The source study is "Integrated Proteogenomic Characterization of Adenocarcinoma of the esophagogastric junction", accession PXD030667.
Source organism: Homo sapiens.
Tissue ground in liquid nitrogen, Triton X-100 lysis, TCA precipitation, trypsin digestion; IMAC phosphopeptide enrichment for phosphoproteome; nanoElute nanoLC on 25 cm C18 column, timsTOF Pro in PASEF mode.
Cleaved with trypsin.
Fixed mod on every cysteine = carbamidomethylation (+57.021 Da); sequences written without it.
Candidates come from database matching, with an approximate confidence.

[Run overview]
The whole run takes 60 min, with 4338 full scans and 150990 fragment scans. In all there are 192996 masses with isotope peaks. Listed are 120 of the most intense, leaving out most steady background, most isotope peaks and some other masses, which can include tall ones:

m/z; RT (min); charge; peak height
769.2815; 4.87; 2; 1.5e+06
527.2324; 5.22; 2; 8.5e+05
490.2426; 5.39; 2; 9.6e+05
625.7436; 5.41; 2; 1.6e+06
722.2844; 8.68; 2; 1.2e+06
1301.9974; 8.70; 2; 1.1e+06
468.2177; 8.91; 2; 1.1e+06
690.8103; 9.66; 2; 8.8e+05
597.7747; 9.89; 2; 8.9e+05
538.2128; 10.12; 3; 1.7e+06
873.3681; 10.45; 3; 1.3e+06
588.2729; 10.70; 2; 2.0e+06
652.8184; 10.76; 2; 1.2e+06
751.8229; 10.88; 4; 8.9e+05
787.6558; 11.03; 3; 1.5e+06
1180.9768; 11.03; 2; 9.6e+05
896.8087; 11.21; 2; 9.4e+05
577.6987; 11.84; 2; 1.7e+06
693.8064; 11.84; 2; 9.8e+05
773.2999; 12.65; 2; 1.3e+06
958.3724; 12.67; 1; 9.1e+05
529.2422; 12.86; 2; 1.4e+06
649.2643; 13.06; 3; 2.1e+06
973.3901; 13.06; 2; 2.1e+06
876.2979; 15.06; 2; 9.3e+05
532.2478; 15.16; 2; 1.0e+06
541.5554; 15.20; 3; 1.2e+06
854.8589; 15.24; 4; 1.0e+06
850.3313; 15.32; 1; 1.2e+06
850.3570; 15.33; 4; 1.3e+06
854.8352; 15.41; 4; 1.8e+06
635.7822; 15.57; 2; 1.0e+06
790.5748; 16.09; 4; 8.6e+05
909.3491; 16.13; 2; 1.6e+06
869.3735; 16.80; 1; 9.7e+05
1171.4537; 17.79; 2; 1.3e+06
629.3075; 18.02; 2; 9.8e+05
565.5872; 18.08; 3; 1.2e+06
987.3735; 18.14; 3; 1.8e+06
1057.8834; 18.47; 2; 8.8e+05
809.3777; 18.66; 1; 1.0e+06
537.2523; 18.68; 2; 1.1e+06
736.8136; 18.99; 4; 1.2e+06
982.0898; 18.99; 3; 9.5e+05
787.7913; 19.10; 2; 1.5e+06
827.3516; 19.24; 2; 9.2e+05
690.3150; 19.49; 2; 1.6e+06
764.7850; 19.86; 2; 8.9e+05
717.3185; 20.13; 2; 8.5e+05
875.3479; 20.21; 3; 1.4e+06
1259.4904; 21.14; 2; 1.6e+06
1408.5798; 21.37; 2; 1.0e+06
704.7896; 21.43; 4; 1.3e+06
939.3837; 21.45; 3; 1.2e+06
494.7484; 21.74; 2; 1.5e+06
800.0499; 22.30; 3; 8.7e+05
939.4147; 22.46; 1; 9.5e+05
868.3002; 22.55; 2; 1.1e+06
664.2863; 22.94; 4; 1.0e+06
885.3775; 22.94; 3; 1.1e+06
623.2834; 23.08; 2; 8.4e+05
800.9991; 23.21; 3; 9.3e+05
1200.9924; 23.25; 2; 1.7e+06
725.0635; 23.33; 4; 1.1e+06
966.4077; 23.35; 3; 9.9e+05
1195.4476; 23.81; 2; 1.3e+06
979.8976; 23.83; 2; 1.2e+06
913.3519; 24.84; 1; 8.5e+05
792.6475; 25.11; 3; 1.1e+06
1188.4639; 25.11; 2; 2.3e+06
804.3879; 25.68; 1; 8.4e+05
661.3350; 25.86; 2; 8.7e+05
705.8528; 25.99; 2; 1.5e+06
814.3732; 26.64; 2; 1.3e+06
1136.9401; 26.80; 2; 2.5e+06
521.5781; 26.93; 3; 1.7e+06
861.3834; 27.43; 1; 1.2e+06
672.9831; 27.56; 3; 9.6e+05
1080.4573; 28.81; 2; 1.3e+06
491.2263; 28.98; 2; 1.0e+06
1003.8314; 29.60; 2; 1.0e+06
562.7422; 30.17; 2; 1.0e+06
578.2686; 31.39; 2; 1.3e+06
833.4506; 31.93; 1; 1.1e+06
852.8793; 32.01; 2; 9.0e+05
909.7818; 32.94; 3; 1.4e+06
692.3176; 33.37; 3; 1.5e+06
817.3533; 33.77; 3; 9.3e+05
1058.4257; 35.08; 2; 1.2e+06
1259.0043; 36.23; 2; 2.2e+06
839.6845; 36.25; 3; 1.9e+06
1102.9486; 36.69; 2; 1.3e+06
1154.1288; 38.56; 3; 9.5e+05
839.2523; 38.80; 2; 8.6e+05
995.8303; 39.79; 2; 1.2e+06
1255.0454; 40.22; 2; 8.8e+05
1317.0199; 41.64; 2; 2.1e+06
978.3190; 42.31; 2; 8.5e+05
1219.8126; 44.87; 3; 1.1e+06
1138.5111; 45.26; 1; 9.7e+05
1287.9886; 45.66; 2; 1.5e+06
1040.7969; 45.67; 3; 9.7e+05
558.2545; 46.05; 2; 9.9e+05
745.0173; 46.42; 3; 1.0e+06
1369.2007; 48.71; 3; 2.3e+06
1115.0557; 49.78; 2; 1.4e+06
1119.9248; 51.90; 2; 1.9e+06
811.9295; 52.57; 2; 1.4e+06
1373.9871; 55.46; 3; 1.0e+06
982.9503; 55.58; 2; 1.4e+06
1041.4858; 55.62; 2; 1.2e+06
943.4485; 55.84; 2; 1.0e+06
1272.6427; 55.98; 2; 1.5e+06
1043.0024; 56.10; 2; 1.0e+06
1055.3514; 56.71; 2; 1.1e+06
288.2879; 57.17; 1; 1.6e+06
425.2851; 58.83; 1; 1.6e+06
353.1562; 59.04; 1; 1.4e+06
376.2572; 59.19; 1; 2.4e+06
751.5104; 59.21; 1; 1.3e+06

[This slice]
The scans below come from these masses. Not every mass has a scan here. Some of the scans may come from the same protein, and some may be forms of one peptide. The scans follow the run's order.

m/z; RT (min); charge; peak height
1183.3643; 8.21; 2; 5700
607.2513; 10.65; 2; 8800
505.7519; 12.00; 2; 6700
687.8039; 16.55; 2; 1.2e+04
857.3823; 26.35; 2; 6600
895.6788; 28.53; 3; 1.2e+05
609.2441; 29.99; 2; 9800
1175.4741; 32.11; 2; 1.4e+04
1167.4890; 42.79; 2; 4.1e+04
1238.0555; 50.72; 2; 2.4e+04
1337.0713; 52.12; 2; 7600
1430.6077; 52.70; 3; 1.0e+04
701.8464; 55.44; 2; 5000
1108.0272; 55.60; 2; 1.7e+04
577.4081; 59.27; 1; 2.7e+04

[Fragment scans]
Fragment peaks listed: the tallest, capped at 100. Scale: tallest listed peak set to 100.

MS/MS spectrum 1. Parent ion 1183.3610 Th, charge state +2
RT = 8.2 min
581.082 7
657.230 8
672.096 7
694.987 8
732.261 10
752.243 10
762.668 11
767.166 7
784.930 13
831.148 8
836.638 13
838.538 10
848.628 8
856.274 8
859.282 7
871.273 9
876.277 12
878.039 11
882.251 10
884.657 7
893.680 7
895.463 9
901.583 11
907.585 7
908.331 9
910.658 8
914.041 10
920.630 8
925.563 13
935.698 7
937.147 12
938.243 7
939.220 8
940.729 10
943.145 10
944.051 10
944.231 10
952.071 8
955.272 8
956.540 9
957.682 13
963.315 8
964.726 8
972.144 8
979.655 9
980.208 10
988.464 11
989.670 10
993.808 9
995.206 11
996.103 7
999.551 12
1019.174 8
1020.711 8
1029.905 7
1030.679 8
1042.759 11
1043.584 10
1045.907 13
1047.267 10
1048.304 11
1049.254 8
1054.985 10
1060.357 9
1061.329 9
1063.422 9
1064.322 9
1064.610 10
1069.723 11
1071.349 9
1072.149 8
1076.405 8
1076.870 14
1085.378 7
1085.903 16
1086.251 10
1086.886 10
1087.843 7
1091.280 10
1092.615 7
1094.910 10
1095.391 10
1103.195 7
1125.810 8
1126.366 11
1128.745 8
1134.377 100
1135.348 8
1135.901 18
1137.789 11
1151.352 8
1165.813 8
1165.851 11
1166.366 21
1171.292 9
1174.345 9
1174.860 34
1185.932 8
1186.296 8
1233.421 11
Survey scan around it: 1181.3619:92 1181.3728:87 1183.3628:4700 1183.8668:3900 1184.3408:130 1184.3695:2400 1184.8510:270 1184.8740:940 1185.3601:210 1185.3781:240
Assignments: none
First choice: no peptide assigned

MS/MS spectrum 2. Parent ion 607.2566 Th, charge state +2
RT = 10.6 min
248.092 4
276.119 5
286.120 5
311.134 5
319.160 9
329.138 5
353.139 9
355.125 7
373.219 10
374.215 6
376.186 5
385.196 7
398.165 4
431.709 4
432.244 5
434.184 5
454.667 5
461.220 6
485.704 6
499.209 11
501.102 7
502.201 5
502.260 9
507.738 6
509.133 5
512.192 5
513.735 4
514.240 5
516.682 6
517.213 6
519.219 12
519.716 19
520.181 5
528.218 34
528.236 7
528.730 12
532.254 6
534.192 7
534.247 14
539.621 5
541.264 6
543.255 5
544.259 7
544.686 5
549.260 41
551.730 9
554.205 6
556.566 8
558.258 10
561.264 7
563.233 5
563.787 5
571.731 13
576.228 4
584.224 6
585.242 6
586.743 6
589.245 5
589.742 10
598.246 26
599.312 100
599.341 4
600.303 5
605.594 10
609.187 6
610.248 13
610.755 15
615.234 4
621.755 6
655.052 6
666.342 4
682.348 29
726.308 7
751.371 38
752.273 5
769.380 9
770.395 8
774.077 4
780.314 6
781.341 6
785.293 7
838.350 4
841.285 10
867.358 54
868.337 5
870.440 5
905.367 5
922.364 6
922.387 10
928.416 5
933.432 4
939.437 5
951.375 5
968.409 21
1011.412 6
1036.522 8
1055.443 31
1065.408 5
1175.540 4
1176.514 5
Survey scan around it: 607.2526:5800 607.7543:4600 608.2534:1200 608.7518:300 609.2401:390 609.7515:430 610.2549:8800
Assignments: 373.219 = y3+ +PTR, 502.260 = y4+ +E, 599.312 = y5+ +P, 780.314 = y6+ +T[Phospho], 867.358 = y7+ +S, 968.409 = y8+ +T, 1055.443 = y9+ +S, 528.218 = y9++, 571.731 = y10++ +S, 434.184 = b5+, 841.285 = b8+ +T[Phospho]PE, 682.348 = y6-H3PO4+, 769.380 = y7-H3PO4+, 385.196 = y7-H3PO4++, 870.440 = y8-H3PO4+, 951.375 = y8-NH3+, 519.219 = y9-H2O++, 519.716 = y9-NH3++, 563.233 = y10-NH3++, 598.246 = precursor-H2O++, 276.119 = internal SST
First choice: ASSTST[Phospho]PEPTR
Match confidence: very high
Other possibilities: -

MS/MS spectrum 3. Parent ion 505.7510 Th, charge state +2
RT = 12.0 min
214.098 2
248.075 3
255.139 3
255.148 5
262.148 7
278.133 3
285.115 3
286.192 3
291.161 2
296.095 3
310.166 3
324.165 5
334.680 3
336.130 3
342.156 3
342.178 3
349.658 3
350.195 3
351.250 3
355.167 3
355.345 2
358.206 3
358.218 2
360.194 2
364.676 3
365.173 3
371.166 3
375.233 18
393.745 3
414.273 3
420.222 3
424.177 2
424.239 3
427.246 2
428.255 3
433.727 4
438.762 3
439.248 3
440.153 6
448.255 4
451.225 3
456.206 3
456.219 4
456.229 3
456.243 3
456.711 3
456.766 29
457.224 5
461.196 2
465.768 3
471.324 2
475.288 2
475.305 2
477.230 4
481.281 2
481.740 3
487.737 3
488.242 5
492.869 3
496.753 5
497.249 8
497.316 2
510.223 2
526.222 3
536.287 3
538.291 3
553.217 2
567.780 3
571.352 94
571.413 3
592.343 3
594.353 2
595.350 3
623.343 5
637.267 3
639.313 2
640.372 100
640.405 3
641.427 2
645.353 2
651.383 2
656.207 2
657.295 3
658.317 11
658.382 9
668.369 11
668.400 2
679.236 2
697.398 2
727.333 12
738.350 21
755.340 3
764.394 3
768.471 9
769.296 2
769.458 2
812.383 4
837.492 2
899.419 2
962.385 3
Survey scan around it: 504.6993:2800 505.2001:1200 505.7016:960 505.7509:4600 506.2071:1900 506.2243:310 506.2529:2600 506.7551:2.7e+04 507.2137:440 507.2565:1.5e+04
Assignments: 262.148 = y2+ +SR, 375.233 = y3+ +I, 571.352 = y5+ +PV, 738.350 = y6+ +S[Phospho], 433.727 = y7++ +K, 440.153 = b4+, 358.206 = y3-NH3+, 640.372 = y6-H3PO4+, 768.471 = y7-H3PO4+, 428.255 = y8-H3PO4++, 255.148 = b3-H2O+, 342.178 = b4-H3PO4+, 538.291 = b6-H3PO4+, 651.383 = b7-H3PO4+, 456.766 = precursor-H3PO4++, 496.753 = precursor-H2O++
First choice: GSKS[Phospho]PVISR
Match confidence: very high
Other possibilities: -

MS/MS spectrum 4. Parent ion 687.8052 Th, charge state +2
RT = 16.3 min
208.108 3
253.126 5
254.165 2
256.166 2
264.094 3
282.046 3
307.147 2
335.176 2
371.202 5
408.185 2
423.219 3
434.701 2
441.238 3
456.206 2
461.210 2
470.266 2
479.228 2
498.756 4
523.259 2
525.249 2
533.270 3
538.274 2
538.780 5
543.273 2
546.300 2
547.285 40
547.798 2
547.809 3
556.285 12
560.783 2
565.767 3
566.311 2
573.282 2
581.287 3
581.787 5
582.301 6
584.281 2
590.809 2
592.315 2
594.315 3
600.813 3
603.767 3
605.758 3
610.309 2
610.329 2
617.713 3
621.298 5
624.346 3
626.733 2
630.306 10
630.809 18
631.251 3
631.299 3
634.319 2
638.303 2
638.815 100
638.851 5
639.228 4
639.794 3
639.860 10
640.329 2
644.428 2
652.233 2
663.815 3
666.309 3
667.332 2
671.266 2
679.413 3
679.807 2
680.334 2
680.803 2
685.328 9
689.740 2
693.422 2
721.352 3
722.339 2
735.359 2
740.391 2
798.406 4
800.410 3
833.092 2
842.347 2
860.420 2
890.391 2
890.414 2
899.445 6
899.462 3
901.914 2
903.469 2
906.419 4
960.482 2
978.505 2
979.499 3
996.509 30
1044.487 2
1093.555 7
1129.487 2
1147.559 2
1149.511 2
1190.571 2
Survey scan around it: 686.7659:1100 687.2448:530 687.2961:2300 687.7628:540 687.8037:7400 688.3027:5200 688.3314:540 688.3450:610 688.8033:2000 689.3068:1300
Assignments: 371.202 = y3+ +HSK, 556.285 = y5+ +GQ, 685.328 = y6+ +E, 798.406 = y7+ +L, 899.462 = y8+ +T, 996.509 = y9+ +P, 498.756 = y9++, 1093.555 = y10+ +P, 547.285 = y10++, 282.046 = b2+ +NS[Phospho], 538.274 = y5-H2O+, 978.505 = y9-H2O+, 979.499 = y9-NH3+, 538.780 = y10-NH3++, 581.787 = y11-H3PO4++, 479.228 = b5-H3PO4+, 592.315 = b6-H3PO4+, 721.352 = b7-H3PO4+, 906.419 = b9-H3PO4+, 565.767 = b11-H3PO4++, 605.758 = b11-H2O++, 638.815 = precursor-H3PO4++
First choice: NS[Phospho]PPTLEGQHSK
Match confidence: very high
Other possibilities: -

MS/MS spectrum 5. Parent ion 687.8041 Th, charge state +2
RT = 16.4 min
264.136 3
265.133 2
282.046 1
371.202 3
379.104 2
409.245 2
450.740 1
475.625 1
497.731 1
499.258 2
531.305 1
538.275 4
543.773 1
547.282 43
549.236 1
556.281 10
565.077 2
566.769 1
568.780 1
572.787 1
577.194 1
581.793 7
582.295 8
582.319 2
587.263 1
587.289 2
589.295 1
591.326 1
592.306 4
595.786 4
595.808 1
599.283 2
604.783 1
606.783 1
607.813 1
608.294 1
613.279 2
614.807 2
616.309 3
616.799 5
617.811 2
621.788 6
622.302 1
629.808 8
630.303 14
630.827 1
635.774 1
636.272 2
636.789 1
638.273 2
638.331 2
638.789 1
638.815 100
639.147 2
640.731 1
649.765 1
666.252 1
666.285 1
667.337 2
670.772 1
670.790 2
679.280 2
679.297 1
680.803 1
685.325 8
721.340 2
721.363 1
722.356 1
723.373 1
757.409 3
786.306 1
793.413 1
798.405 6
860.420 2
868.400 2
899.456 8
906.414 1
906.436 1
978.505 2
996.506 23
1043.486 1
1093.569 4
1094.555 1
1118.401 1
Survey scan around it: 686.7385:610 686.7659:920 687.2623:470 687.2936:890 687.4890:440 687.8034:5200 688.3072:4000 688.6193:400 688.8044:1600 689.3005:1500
The same precursor as scan 4 and at about the same time. Shared peaks include scan 4's y3+, y5+, y6+, y7+, y8+, y9+, y10+ and y10++.
Assignments: 371.202 = y3+ +HSK, 499.258 = y4+ +Q, 556.281 = y5+ +G, 685.325 = y6+ +E, 798.405 = y7+ +L, 899.456 = y8+ +T, 996.506 = y9+ +P, 1093.569 = y10+ +P, 547.282 = y10++, 282.046 = b2+ +NS[Phospho], 379.104 = b3+ +P, 577.194 = b5+ +PT, 538.275 = y5-H2O+, 978.505 = y9-H2O+, 581.793 = y11-H3PO4++, 592.306 = b6-H3PO4+, 721.340 = b7-H3PO4+, 906.436 = b9-H3PO4+, 1043.486 = b10-H3PO4+, 638.815 = precursor-H3PO4++, 679.297 = precursor-NH3++, 409.245 = internal PPTL, 582.295 = y11-H3PO4++ isotope
First choice: NS[Phospho]PPTLEGQHSK
Match confidence: very high
Other possibilities: -

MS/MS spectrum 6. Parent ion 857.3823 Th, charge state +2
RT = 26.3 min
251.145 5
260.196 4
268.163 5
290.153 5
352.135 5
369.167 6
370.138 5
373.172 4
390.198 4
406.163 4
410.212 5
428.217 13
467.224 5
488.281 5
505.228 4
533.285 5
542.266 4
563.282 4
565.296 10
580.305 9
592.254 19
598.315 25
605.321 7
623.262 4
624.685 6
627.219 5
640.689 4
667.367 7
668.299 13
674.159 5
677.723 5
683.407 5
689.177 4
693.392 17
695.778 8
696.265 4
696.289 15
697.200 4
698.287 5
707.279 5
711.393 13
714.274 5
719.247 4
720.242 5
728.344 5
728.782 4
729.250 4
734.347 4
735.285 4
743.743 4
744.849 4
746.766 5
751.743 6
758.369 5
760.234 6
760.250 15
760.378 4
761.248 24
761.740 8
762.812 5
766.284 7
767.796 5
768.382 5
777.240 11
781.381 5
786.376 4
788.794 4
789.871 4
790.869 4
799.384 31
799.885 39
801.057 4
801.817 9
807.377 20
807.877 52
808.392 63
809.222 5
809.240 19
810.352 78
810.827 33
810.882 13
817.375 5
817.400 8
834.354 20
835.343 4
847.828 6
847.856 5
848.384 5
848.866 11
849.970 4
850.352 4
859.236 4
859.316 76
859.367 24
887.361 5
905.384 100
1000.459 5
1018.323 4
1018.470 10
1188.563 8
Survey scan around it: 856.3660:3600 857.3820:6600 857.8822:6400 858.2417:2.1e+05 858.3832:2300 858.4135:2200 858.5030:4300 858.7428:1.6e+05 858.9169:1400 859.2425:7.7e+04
Assignments: 390.198 = y3+ +NEK, 505.228 = y4+ +D, 592.254 = y5+ +S, 707.279 = y6+ +D, 905.384 = y8+ +PT, 1018.470 = y9+ +I, 1188.563 = y11+ +GI, 696.289 = b6+, 373.172 = y3-NH3+, 887.361 = y8-H2O+, 1000.459 = y9-H2O+, 428.217 = b4-H3PO4+, 598.315 = b6-H3PO4+, 711.393 = b7-H3PO4+, 668.299 = a6+, 808.392 = precursor-H3PO4++, 848.384 = precursor-H2O++, 848.866 = precursor-NH3++
First choice: KTS[Phospho]EGIIPTDSDNEK
Match confidence: low
Other possibilities: KT[Phospho]SEGIIPTDSDNEK (low)

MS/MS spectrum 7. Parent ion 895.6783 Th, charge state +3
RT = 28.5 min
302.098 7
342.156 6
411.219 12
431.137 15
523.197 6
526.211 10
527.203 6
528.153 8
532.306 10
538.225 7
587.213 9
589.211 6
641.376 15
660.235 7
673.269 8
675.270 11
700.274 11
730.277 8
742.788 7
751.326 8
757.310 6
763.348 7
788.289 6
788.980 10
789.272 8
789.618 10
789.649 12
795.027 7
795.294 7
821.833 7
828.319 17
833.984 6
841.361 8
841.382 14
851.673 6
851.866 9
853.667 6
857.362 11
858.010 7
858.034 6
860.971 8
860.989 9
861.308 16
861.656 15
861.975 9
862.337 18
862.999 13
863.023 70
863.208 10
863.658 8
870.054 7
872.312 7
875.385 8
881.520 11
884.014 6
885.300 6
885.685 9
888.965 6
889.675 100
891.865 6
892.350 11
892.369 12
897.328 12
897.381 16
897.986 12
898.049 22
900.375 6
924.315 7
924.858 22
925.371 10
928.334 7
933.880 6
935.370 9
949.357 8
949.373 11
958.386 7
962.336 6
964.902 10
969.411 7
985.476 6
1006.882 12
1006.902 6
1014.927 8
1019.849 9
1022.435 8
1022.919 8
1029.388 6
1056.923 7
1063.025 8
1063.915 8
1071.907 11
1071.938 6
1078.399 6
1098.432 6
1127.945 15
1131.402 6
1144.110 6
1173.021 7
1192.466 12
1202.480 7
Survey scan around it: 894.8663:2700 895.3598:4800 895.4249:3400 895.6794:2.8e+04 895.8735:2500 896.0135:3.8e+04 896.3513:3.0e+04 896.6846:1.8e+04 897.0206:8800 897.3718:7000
Assignments: none
First choice: unknown

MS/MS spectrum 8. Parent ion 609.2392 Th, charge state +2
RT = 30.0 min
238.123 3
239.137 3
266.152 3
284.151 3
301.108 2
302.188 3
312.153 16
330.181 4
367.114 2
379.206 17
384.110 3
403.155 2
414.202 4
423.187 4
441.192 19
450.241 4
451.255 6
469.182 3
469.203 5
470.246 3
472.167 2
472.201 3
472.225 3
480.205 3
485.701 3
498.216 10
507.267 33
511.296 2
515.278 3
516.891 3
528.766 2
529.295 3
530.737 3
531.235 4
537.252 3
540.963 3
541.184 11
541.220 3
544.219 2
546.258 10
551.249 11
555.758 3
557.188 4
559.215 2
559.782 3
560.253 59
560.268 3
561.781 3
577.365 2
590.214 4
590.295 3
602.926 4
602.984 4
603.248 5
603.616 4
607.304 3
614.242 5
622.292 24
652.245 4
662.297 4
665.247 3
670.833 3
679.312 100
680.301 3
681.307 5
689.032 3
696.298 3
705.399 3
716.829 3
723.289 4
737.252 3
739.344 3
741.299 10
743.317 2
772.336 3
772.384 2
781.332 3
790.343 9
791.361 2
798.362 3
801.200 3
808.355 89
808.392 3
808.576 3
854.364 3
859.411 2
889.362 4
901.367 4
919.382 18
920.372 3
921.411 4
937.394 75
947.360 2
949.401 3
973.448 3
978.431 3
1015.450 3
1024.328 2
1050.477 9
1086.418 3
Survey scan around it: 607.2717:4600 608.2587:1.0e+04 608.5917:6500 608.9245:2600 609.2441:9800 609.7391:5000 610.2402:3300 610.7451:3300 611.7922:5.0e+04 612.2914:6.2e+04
Assignments: 379.206 = y3+ +FGR, 450.241 = y4+ +A, 507.267 = y5+ +G, 622.292 = y6+ +D, 679.312 = y7+ +G, 808.355 = y8+ +E, 937.394 = y9+ +E, 469.203 = y9++, 1050.477 = y10+ +I, 790.343 = y8-H2O+, 919.382 = y9-H2O+, 920.372 = y9-NH3+, 312.153 = b3-H3PO4+, 441.192 = b4-H3PO4+, 498.216 = b5-H3PO4+, 741.299 = b8-H3PO4+, 560.253 = precursor-H3PO4++
First choice: S[Phospho]IEEGDGAFGR
Match confidence: very high
Other possibilities: -

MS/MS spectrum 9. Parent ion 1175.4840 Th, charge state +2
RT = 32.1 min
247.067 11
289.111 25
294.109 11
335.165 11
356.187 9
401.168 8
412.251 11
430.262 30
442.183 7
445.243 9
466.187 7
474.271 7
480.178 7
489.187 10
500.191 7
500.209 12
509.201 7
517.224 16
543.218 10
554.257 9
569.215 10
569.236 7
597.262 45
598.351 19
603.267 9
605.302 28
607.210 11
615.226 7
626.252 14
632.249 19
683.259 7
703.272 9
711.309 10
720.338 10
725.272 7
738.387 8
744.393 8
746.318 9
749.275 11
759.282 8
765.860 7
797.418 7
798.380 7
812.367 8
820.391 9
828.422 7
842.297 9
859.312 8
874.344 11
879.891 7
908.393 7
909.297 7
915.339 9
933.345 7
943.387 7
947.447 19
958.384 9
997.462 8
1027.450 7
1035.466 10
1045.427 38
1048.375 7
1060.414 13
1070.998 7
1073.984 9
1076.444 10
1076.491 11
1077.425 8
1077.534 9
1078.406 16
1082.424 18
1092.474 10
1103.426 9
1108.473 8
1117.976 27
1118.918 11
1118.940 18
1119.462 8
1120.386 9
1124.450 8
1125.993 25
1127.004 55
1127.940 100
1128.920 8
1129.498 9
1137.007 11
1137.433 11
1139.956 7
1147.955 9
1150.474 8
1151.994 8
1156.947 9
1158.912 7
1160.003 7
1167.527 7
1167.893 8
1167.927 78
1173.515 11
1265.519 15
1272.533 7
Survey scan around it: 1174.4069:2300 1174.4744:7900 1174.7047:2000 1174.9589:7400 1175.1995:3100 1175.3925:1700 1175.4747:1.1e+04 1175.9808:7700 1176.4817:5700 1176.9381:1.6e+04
Assignments: 430.262 = y4+, 597.262 = y5+ +S[Phospho], 958.384 = y8+ +M[Oxidation]DV, 1045.427 = y9+ +S, 1272.533 = y11+ +VQ, 289.111 = b3+ +SNS, 517.224 = b5+ +LD, 632.249 = b6+ +D, 1078.406 = b10+, 412.251 = y4-H2O+, 598.351 = y6-H3PO4+, 947.447 = y9-H3PO4+, 500.191 = b5-NH3+, 615.226 = b6-NH3+, 1060.414 = b10-H2O+
First choice: SNSLDDSTEEVQSM[Oxidation]DVS[Phospho]PVSK
Match confidence: high
Other possibilities: -

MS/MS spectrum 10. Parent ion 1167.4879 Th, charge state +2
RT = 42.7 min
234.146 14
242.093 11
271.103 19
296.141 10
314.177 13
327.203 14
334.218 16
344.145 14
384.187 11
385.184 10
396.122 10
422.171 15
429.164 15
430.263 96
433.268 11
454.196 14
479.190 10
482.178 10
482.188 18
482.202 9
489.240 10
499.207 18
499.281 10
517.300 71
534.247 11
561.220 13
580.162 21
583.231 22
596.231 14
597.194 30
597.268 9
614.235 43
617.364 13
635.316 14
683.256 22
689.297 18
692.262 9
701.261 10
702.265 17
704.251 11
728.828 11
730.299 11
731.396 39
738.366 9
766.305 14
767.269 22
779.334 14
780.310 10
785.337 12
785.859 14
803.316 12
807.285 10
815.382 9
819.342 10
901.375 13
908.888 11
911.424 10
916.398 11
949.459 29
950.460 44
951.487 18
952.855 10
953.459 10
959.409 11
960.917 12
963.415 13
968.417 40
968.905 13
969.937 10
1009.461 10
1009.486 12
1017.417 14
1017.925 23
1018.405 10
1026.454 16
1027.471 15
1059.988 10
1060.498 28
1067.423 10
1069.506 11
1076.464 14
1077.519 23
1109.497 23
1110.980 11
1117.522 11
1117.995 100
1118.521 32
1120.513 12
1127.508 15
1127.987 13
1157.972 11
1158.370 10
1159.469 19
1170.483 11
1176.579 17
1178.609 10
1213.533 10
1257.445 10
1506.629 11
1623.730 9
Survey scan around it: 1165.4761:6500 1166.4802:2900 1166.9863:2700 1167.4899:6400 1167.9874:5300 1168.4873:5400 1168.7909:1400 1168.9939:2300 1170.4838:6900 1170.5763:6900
Assignments: 234.146 = y2+ +SK, 430.263 = y4+ +PV, 517.300 = y5+ +S, 731.396 = y7+ +DV, 949.459 = y9+ +SM, 1077.519 = y10+ +Q, 1176.579 = y11+ +V, 597.194 = b5+, 1158.370 = b10+, 1257.445 = b11+ +V, 499.281 = y5-H2O+, 1060.498 = y10-NH3+, 271.103 = b3-H3PO4+, 384.187 = b4-H3PO4+, 499.207 = b5-H3PO4+, 580.162 = b5-NH3+, 614.235 = b6-H3PO4+, 701.261 = b7-H3PO4+, 1159.469 = b11-H3PO4+, 1118.521 = precursor-H3PO4++, 344.145 = internal LDD
First choice: S[Phospho]NSLDDSTEEVQSMDVSPVSK
Match confidence: high
Other possibilities: SNS[Phospho]LDDSTEEVQSMDVSPVSK (very low)

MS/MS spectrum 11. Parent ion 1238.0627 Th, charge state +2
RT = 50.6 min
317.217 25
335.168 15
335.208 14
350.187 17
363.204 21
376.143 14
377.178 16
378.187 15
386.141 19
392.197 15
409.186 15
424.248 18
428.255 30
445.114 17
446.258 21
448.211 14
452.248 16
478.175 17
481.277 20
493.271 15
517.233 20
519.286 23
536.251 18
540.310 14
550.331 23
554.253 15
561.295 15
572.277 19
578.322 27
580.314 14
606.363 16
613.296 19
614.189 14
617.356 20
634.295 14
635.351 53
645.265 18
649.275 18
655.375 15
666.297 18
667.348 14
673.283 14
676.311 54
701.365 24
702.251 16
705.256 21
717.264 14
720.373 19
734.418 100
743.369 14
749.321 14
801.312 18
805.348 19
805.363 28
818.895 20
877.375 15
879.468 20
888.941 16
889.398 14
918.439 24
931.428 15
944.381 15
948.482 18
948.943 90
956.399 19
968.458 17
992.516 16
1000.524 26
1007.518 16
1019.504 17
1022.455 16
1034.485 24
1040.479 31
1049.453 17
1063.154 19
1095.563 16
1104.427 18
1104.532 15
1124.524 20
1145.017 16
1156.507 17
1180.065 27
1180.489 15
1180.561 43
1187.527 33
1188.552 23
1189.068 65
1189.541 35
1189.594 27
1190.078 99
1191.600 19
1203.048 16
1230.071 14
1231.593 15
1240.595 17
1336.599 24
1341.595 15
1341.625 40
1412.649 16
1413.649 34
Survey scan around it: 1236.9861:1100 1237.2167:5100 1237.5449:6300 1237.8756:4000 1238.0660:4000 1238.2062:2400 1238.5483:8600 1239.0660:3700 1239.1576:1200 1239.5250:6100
Assignments: 317.217 = y3+ +GLK, 446.258 = y4+ +E, 561.295 = y5+ +D, 805.363 = y7+ +ED, 918.439 = y8+ +L, 1187.527 = y11+ +PGD, 1341.625 = y13+ +GP, 1412.649 = y14+ +A, 948.943 = y20++, 676.311 = b6+, 428.255 = y4-H2O+, 634.295 = y12-NH3++, 481.277 = b5-H3PO4+, 578.322 = b6-H3PO4+, 635.351 = b7-H3PO4+, 734.418 = b8-H3PO4+, 1189.068 = precursor-H3PO4++
First choice: GIQLS[Phospho]PGVGSSAGPPGDLEDDEGLK
Match confidence: very high
Other possibilities: -

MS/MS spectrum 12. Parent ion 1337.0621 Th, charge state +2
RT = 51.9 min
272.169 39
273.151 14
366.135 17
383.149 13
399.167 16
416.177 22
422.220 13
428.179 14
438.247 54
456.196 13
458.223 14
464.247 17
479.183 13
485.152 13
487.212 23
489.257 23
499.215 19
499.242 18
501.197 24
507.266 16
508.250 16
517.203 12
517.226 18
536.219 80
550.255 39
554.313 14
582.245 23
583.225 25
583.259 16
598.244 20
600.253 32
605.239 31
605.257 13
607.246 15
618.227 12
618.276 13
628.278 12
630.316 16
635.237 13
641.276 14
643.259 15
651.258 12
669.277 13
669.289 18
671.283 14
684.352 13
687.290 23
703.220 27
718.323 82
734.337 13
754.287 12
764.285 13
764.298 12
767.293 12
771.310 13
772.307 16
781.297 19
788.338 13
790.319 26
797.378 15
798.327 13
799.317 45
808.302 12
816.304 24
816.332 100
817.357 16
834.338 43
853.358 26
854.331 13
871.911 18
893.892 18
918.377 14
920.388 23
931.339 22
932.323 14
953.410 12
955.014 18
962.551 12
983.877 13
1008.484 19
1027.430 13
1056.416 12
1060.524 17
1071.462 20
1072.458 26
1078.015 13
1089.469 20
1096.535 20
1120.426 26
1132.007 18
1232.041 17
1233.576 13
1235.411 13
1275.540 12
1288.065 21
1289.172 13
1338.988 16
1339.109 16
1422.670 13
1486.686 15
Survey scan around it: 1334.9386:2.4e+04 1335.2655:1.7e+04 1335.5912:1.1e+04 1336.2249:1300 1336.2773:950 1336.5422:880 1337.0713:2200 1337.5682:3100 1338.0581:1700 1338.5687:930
Assignments: 272.169 = y2+ +PR, 536.219 = y4+ +PS[Phospho], 703.220 = y5+ +S[Phospho], 816.304 = y6+ +L, 931.339 = y7+ +D, 920.388 = y16++, 416.177 = b4+, 517.226 = b5+ +T, 618.276 = b6+ +T, 834.338 = b8+ +SE, 1089.469 = b11+ +PSA, 438.247 = y4-H3PO4+, 605.239 = y5-H3PO4+, 718.323 = y6-H3PO4+, 1486.686 = y13-H3PO4+, 499.215 = b5-H2O+, 600.253 = b6-H2O+, 687.290 = b7-H2O+, 816.332 = b8-H2O+, 1071.462 = b11-H2O+, 1072.458 = b11-NH3+, 1288.065 = precursor-H3PO4++, 428.179 = internal PSQD
First choice: EATNTTSEPSAPSQDLLDLS[Phospho]PS[Phospho]PR
Match confidence: high
Other possibilities: -

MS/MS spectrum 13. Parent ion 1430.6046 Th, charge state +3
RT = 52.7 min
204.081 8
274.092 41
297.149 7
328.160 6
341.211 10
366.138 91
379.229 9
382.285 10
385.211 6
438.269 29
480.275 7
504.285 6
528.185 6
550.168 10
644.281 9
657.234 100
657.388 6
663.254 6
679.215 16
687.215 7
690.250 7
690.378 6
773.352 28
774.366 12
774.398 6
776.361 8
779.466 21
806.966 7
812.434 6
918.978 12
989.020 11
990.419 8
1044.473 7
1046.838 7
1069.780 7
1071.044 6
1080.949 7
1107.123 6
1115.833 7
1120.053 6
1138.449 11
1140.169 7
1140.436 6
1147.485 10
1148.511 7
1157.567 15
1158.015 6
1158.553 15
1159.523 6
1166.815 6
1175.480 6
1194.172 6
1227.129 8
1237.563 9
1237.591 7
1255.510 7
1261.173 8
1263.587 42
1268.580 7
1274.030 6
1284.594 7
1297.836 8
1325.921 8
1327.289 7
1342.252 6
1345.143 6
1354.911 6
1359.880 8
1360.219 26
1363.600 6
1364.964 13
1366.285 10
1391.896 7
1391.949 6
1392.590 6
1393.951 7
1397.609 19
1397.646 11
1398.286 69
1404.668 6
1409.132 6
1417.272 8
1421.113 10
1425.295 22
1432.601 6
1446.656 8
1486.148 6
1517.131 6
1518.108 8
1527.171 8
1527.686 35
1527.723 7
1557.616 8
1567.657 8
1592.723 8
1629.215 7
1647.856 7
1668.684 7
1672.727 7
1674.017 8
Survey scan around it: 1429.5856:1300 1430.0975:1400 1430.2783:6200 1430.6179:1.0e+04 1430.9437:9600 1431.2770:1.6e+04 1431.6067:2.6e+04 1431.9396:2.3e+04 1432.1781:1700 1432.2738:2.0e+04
Assignments: none
First choice: none found

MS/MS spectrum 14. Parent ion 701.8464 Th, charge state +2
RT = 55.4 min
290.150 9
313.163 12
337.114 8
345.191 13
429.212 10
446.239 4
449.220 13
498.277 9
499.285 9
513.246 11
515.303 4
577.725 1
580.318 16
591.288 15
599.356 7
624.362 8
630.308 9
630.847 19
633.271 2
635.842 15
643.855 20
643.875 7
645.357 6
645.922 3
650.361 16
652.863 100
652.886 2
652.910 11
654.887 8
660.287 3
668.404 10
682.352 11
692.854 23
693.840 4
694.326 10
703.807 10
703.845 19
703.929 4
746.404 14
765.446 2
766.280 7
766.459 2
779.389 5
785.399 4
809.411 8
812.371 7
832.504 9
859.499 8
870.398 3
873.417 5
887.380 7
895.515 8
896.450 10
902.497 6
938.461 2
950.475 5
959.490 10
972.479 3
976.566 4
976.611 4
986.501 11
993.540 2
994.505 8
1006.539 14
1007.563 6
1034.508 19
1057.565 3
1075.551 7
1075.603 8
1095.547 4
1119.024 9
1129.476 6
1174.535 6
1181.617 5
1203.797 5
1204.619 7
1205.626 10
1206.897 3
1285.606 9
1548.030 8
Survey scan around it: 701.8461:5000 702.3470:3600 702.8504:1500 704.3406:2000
Assignments: 290.150 = y2+ +DR, 645.357 = y5+ +ELI, 746.404 = y6+ +T, 859.499 = y7+ +L, 1006.539 = y8+ +F, 887.380 = b7+, 499.285 = y4-NH3+, 446.239 = b4-H3PO4+, 902.497 = b8-H3PO4+, 1095.547 = b9-H2O+, 652.863 = precursor-H3PO4++, 692.854 = precursor-H2O++
First choice: KTS[Phospho]FLTELIDR
Match confidence: low
Other possibilities: KT[Phospho]SFLTELIDR (low)

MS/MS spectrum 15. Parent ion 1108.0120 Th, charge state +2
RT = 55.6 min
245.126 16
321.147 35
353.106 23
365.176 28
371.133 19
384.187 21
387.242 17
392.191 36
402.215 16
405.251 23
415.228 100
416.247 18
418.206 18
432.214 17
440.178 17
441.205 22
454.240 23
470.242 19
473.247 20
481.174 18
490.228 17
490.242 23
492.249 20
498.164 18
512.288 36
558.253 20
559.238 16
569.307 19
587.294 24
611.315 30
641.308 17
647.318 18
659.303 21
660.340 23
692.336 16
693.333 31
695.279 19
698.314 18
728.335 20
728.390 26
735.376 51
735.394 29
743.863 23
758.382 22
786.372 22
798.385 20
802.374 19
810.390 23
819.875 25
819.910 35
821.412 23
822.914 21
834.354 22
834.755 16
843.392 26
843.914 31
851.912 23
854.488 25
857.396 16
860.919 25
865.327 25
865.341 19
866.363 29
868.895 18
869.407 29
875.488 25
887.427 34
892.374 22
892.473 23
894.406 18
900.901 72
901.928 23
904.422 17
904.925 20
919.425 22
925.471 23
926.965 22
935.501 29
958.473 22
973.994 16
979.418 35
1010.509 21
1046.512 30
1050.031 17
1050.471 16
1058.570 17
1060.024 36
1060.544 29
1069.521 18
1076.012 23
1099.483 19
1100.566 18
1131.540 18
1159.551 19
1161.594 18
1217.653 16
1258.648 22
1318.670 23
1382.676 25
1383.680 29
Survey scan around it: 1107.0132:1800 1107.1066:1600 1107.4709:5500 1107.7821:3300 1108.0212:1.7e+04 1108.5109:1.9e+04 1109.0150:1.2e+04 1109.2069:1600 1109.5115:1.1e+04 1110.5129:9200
Assignments: 432.214 = y3+ +QER, 865.341 = y7+, 1382.676 = y12+, 900.901 = y16++, 415.228 = b4+, 512.288 = b5+ +P, 569.307 = b6+ +G, 1318.670 = y12-CH4SO+, 851.912 = y16-H3PO4++, 892.374 = y16-NH3++, 887.427 = y17-H3PO4++, 735.376 = b8-H3PO4+, 1076.012 = precursor-CH4SO++, 1099.483 = precursor-NH3++, 1383.680 = y12+ isotope
First choice: VPFAPGPS[Phospho]PPPLLGNM[Oxidation]DQER
Match confidence: high
Other possibilities: -

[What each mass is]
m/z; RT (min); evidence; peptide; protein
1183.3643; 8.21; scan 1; not assigned; -
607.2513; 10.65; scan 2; ASSTST[Phospho]PEPTR; ENAH
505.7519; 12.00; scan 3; GSKS[Phospho]PVISR; ENAH
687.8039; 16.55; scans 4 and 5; NS[Phospho]PPTLEGQHSK; STK25
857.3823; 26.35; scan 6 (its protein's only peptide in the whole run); KTS[Phospho]EGIIPTDSDNEK (site uncertain); PREX2 (rests on one peptide)
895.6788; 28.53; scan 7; not assigned; -
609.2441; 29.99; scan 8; S[Phospho]IEEGDGAFGR; GIGYF1
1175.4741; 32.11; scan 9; SNSLDDSTEEVQSM[Oxidation]DVS[Phospho]PVSK; MAP7D2
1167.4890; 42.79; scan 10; S[Phospho]NSLDDSTEEVQSMDVSPVSK (site uncertain); MAP7D2
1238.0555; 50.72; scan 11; GIQLS[Phospho]PGVGSSAGPPGDLEDDEGLK; GIGYF1
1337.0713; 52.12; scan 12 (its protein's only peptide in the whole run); EATNTTSEPSAPSQDLLDLS[Phospho]PS[Phospho]PR; TOM1L1 (rests on one peptide)
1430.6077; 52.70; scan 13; not assigned; -
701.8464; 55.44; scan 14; KTS[Phospho]FLTELIDR (site uncertain); STK25
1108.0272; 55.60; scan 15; VPFAPGPS[Phospho]PPPLLGNM[Oxidation]DQER; GIGYF1
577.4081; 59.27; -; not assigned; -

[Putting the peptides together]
- Scans 2 and 3: 2 peptides of Protein enabled homolog (ENAH, Q8N8S7). These scans cover residues 484-494 and 505-513 of its 591 residues.
- Scans 4, 5 and 14: 2 peptides of Serine/threonine-protein kinase 25 (STK25, O00506). These scans cover residues 230-241 and 276-286 of its 426 residues.
- Scans 8, 11 and 15: 3 peptides of GRB10-interacting GYF protein 1 (GIGYF1, O75420). These scans cover residues 137-147, 402-426 and 531-550 of its 1035 residues.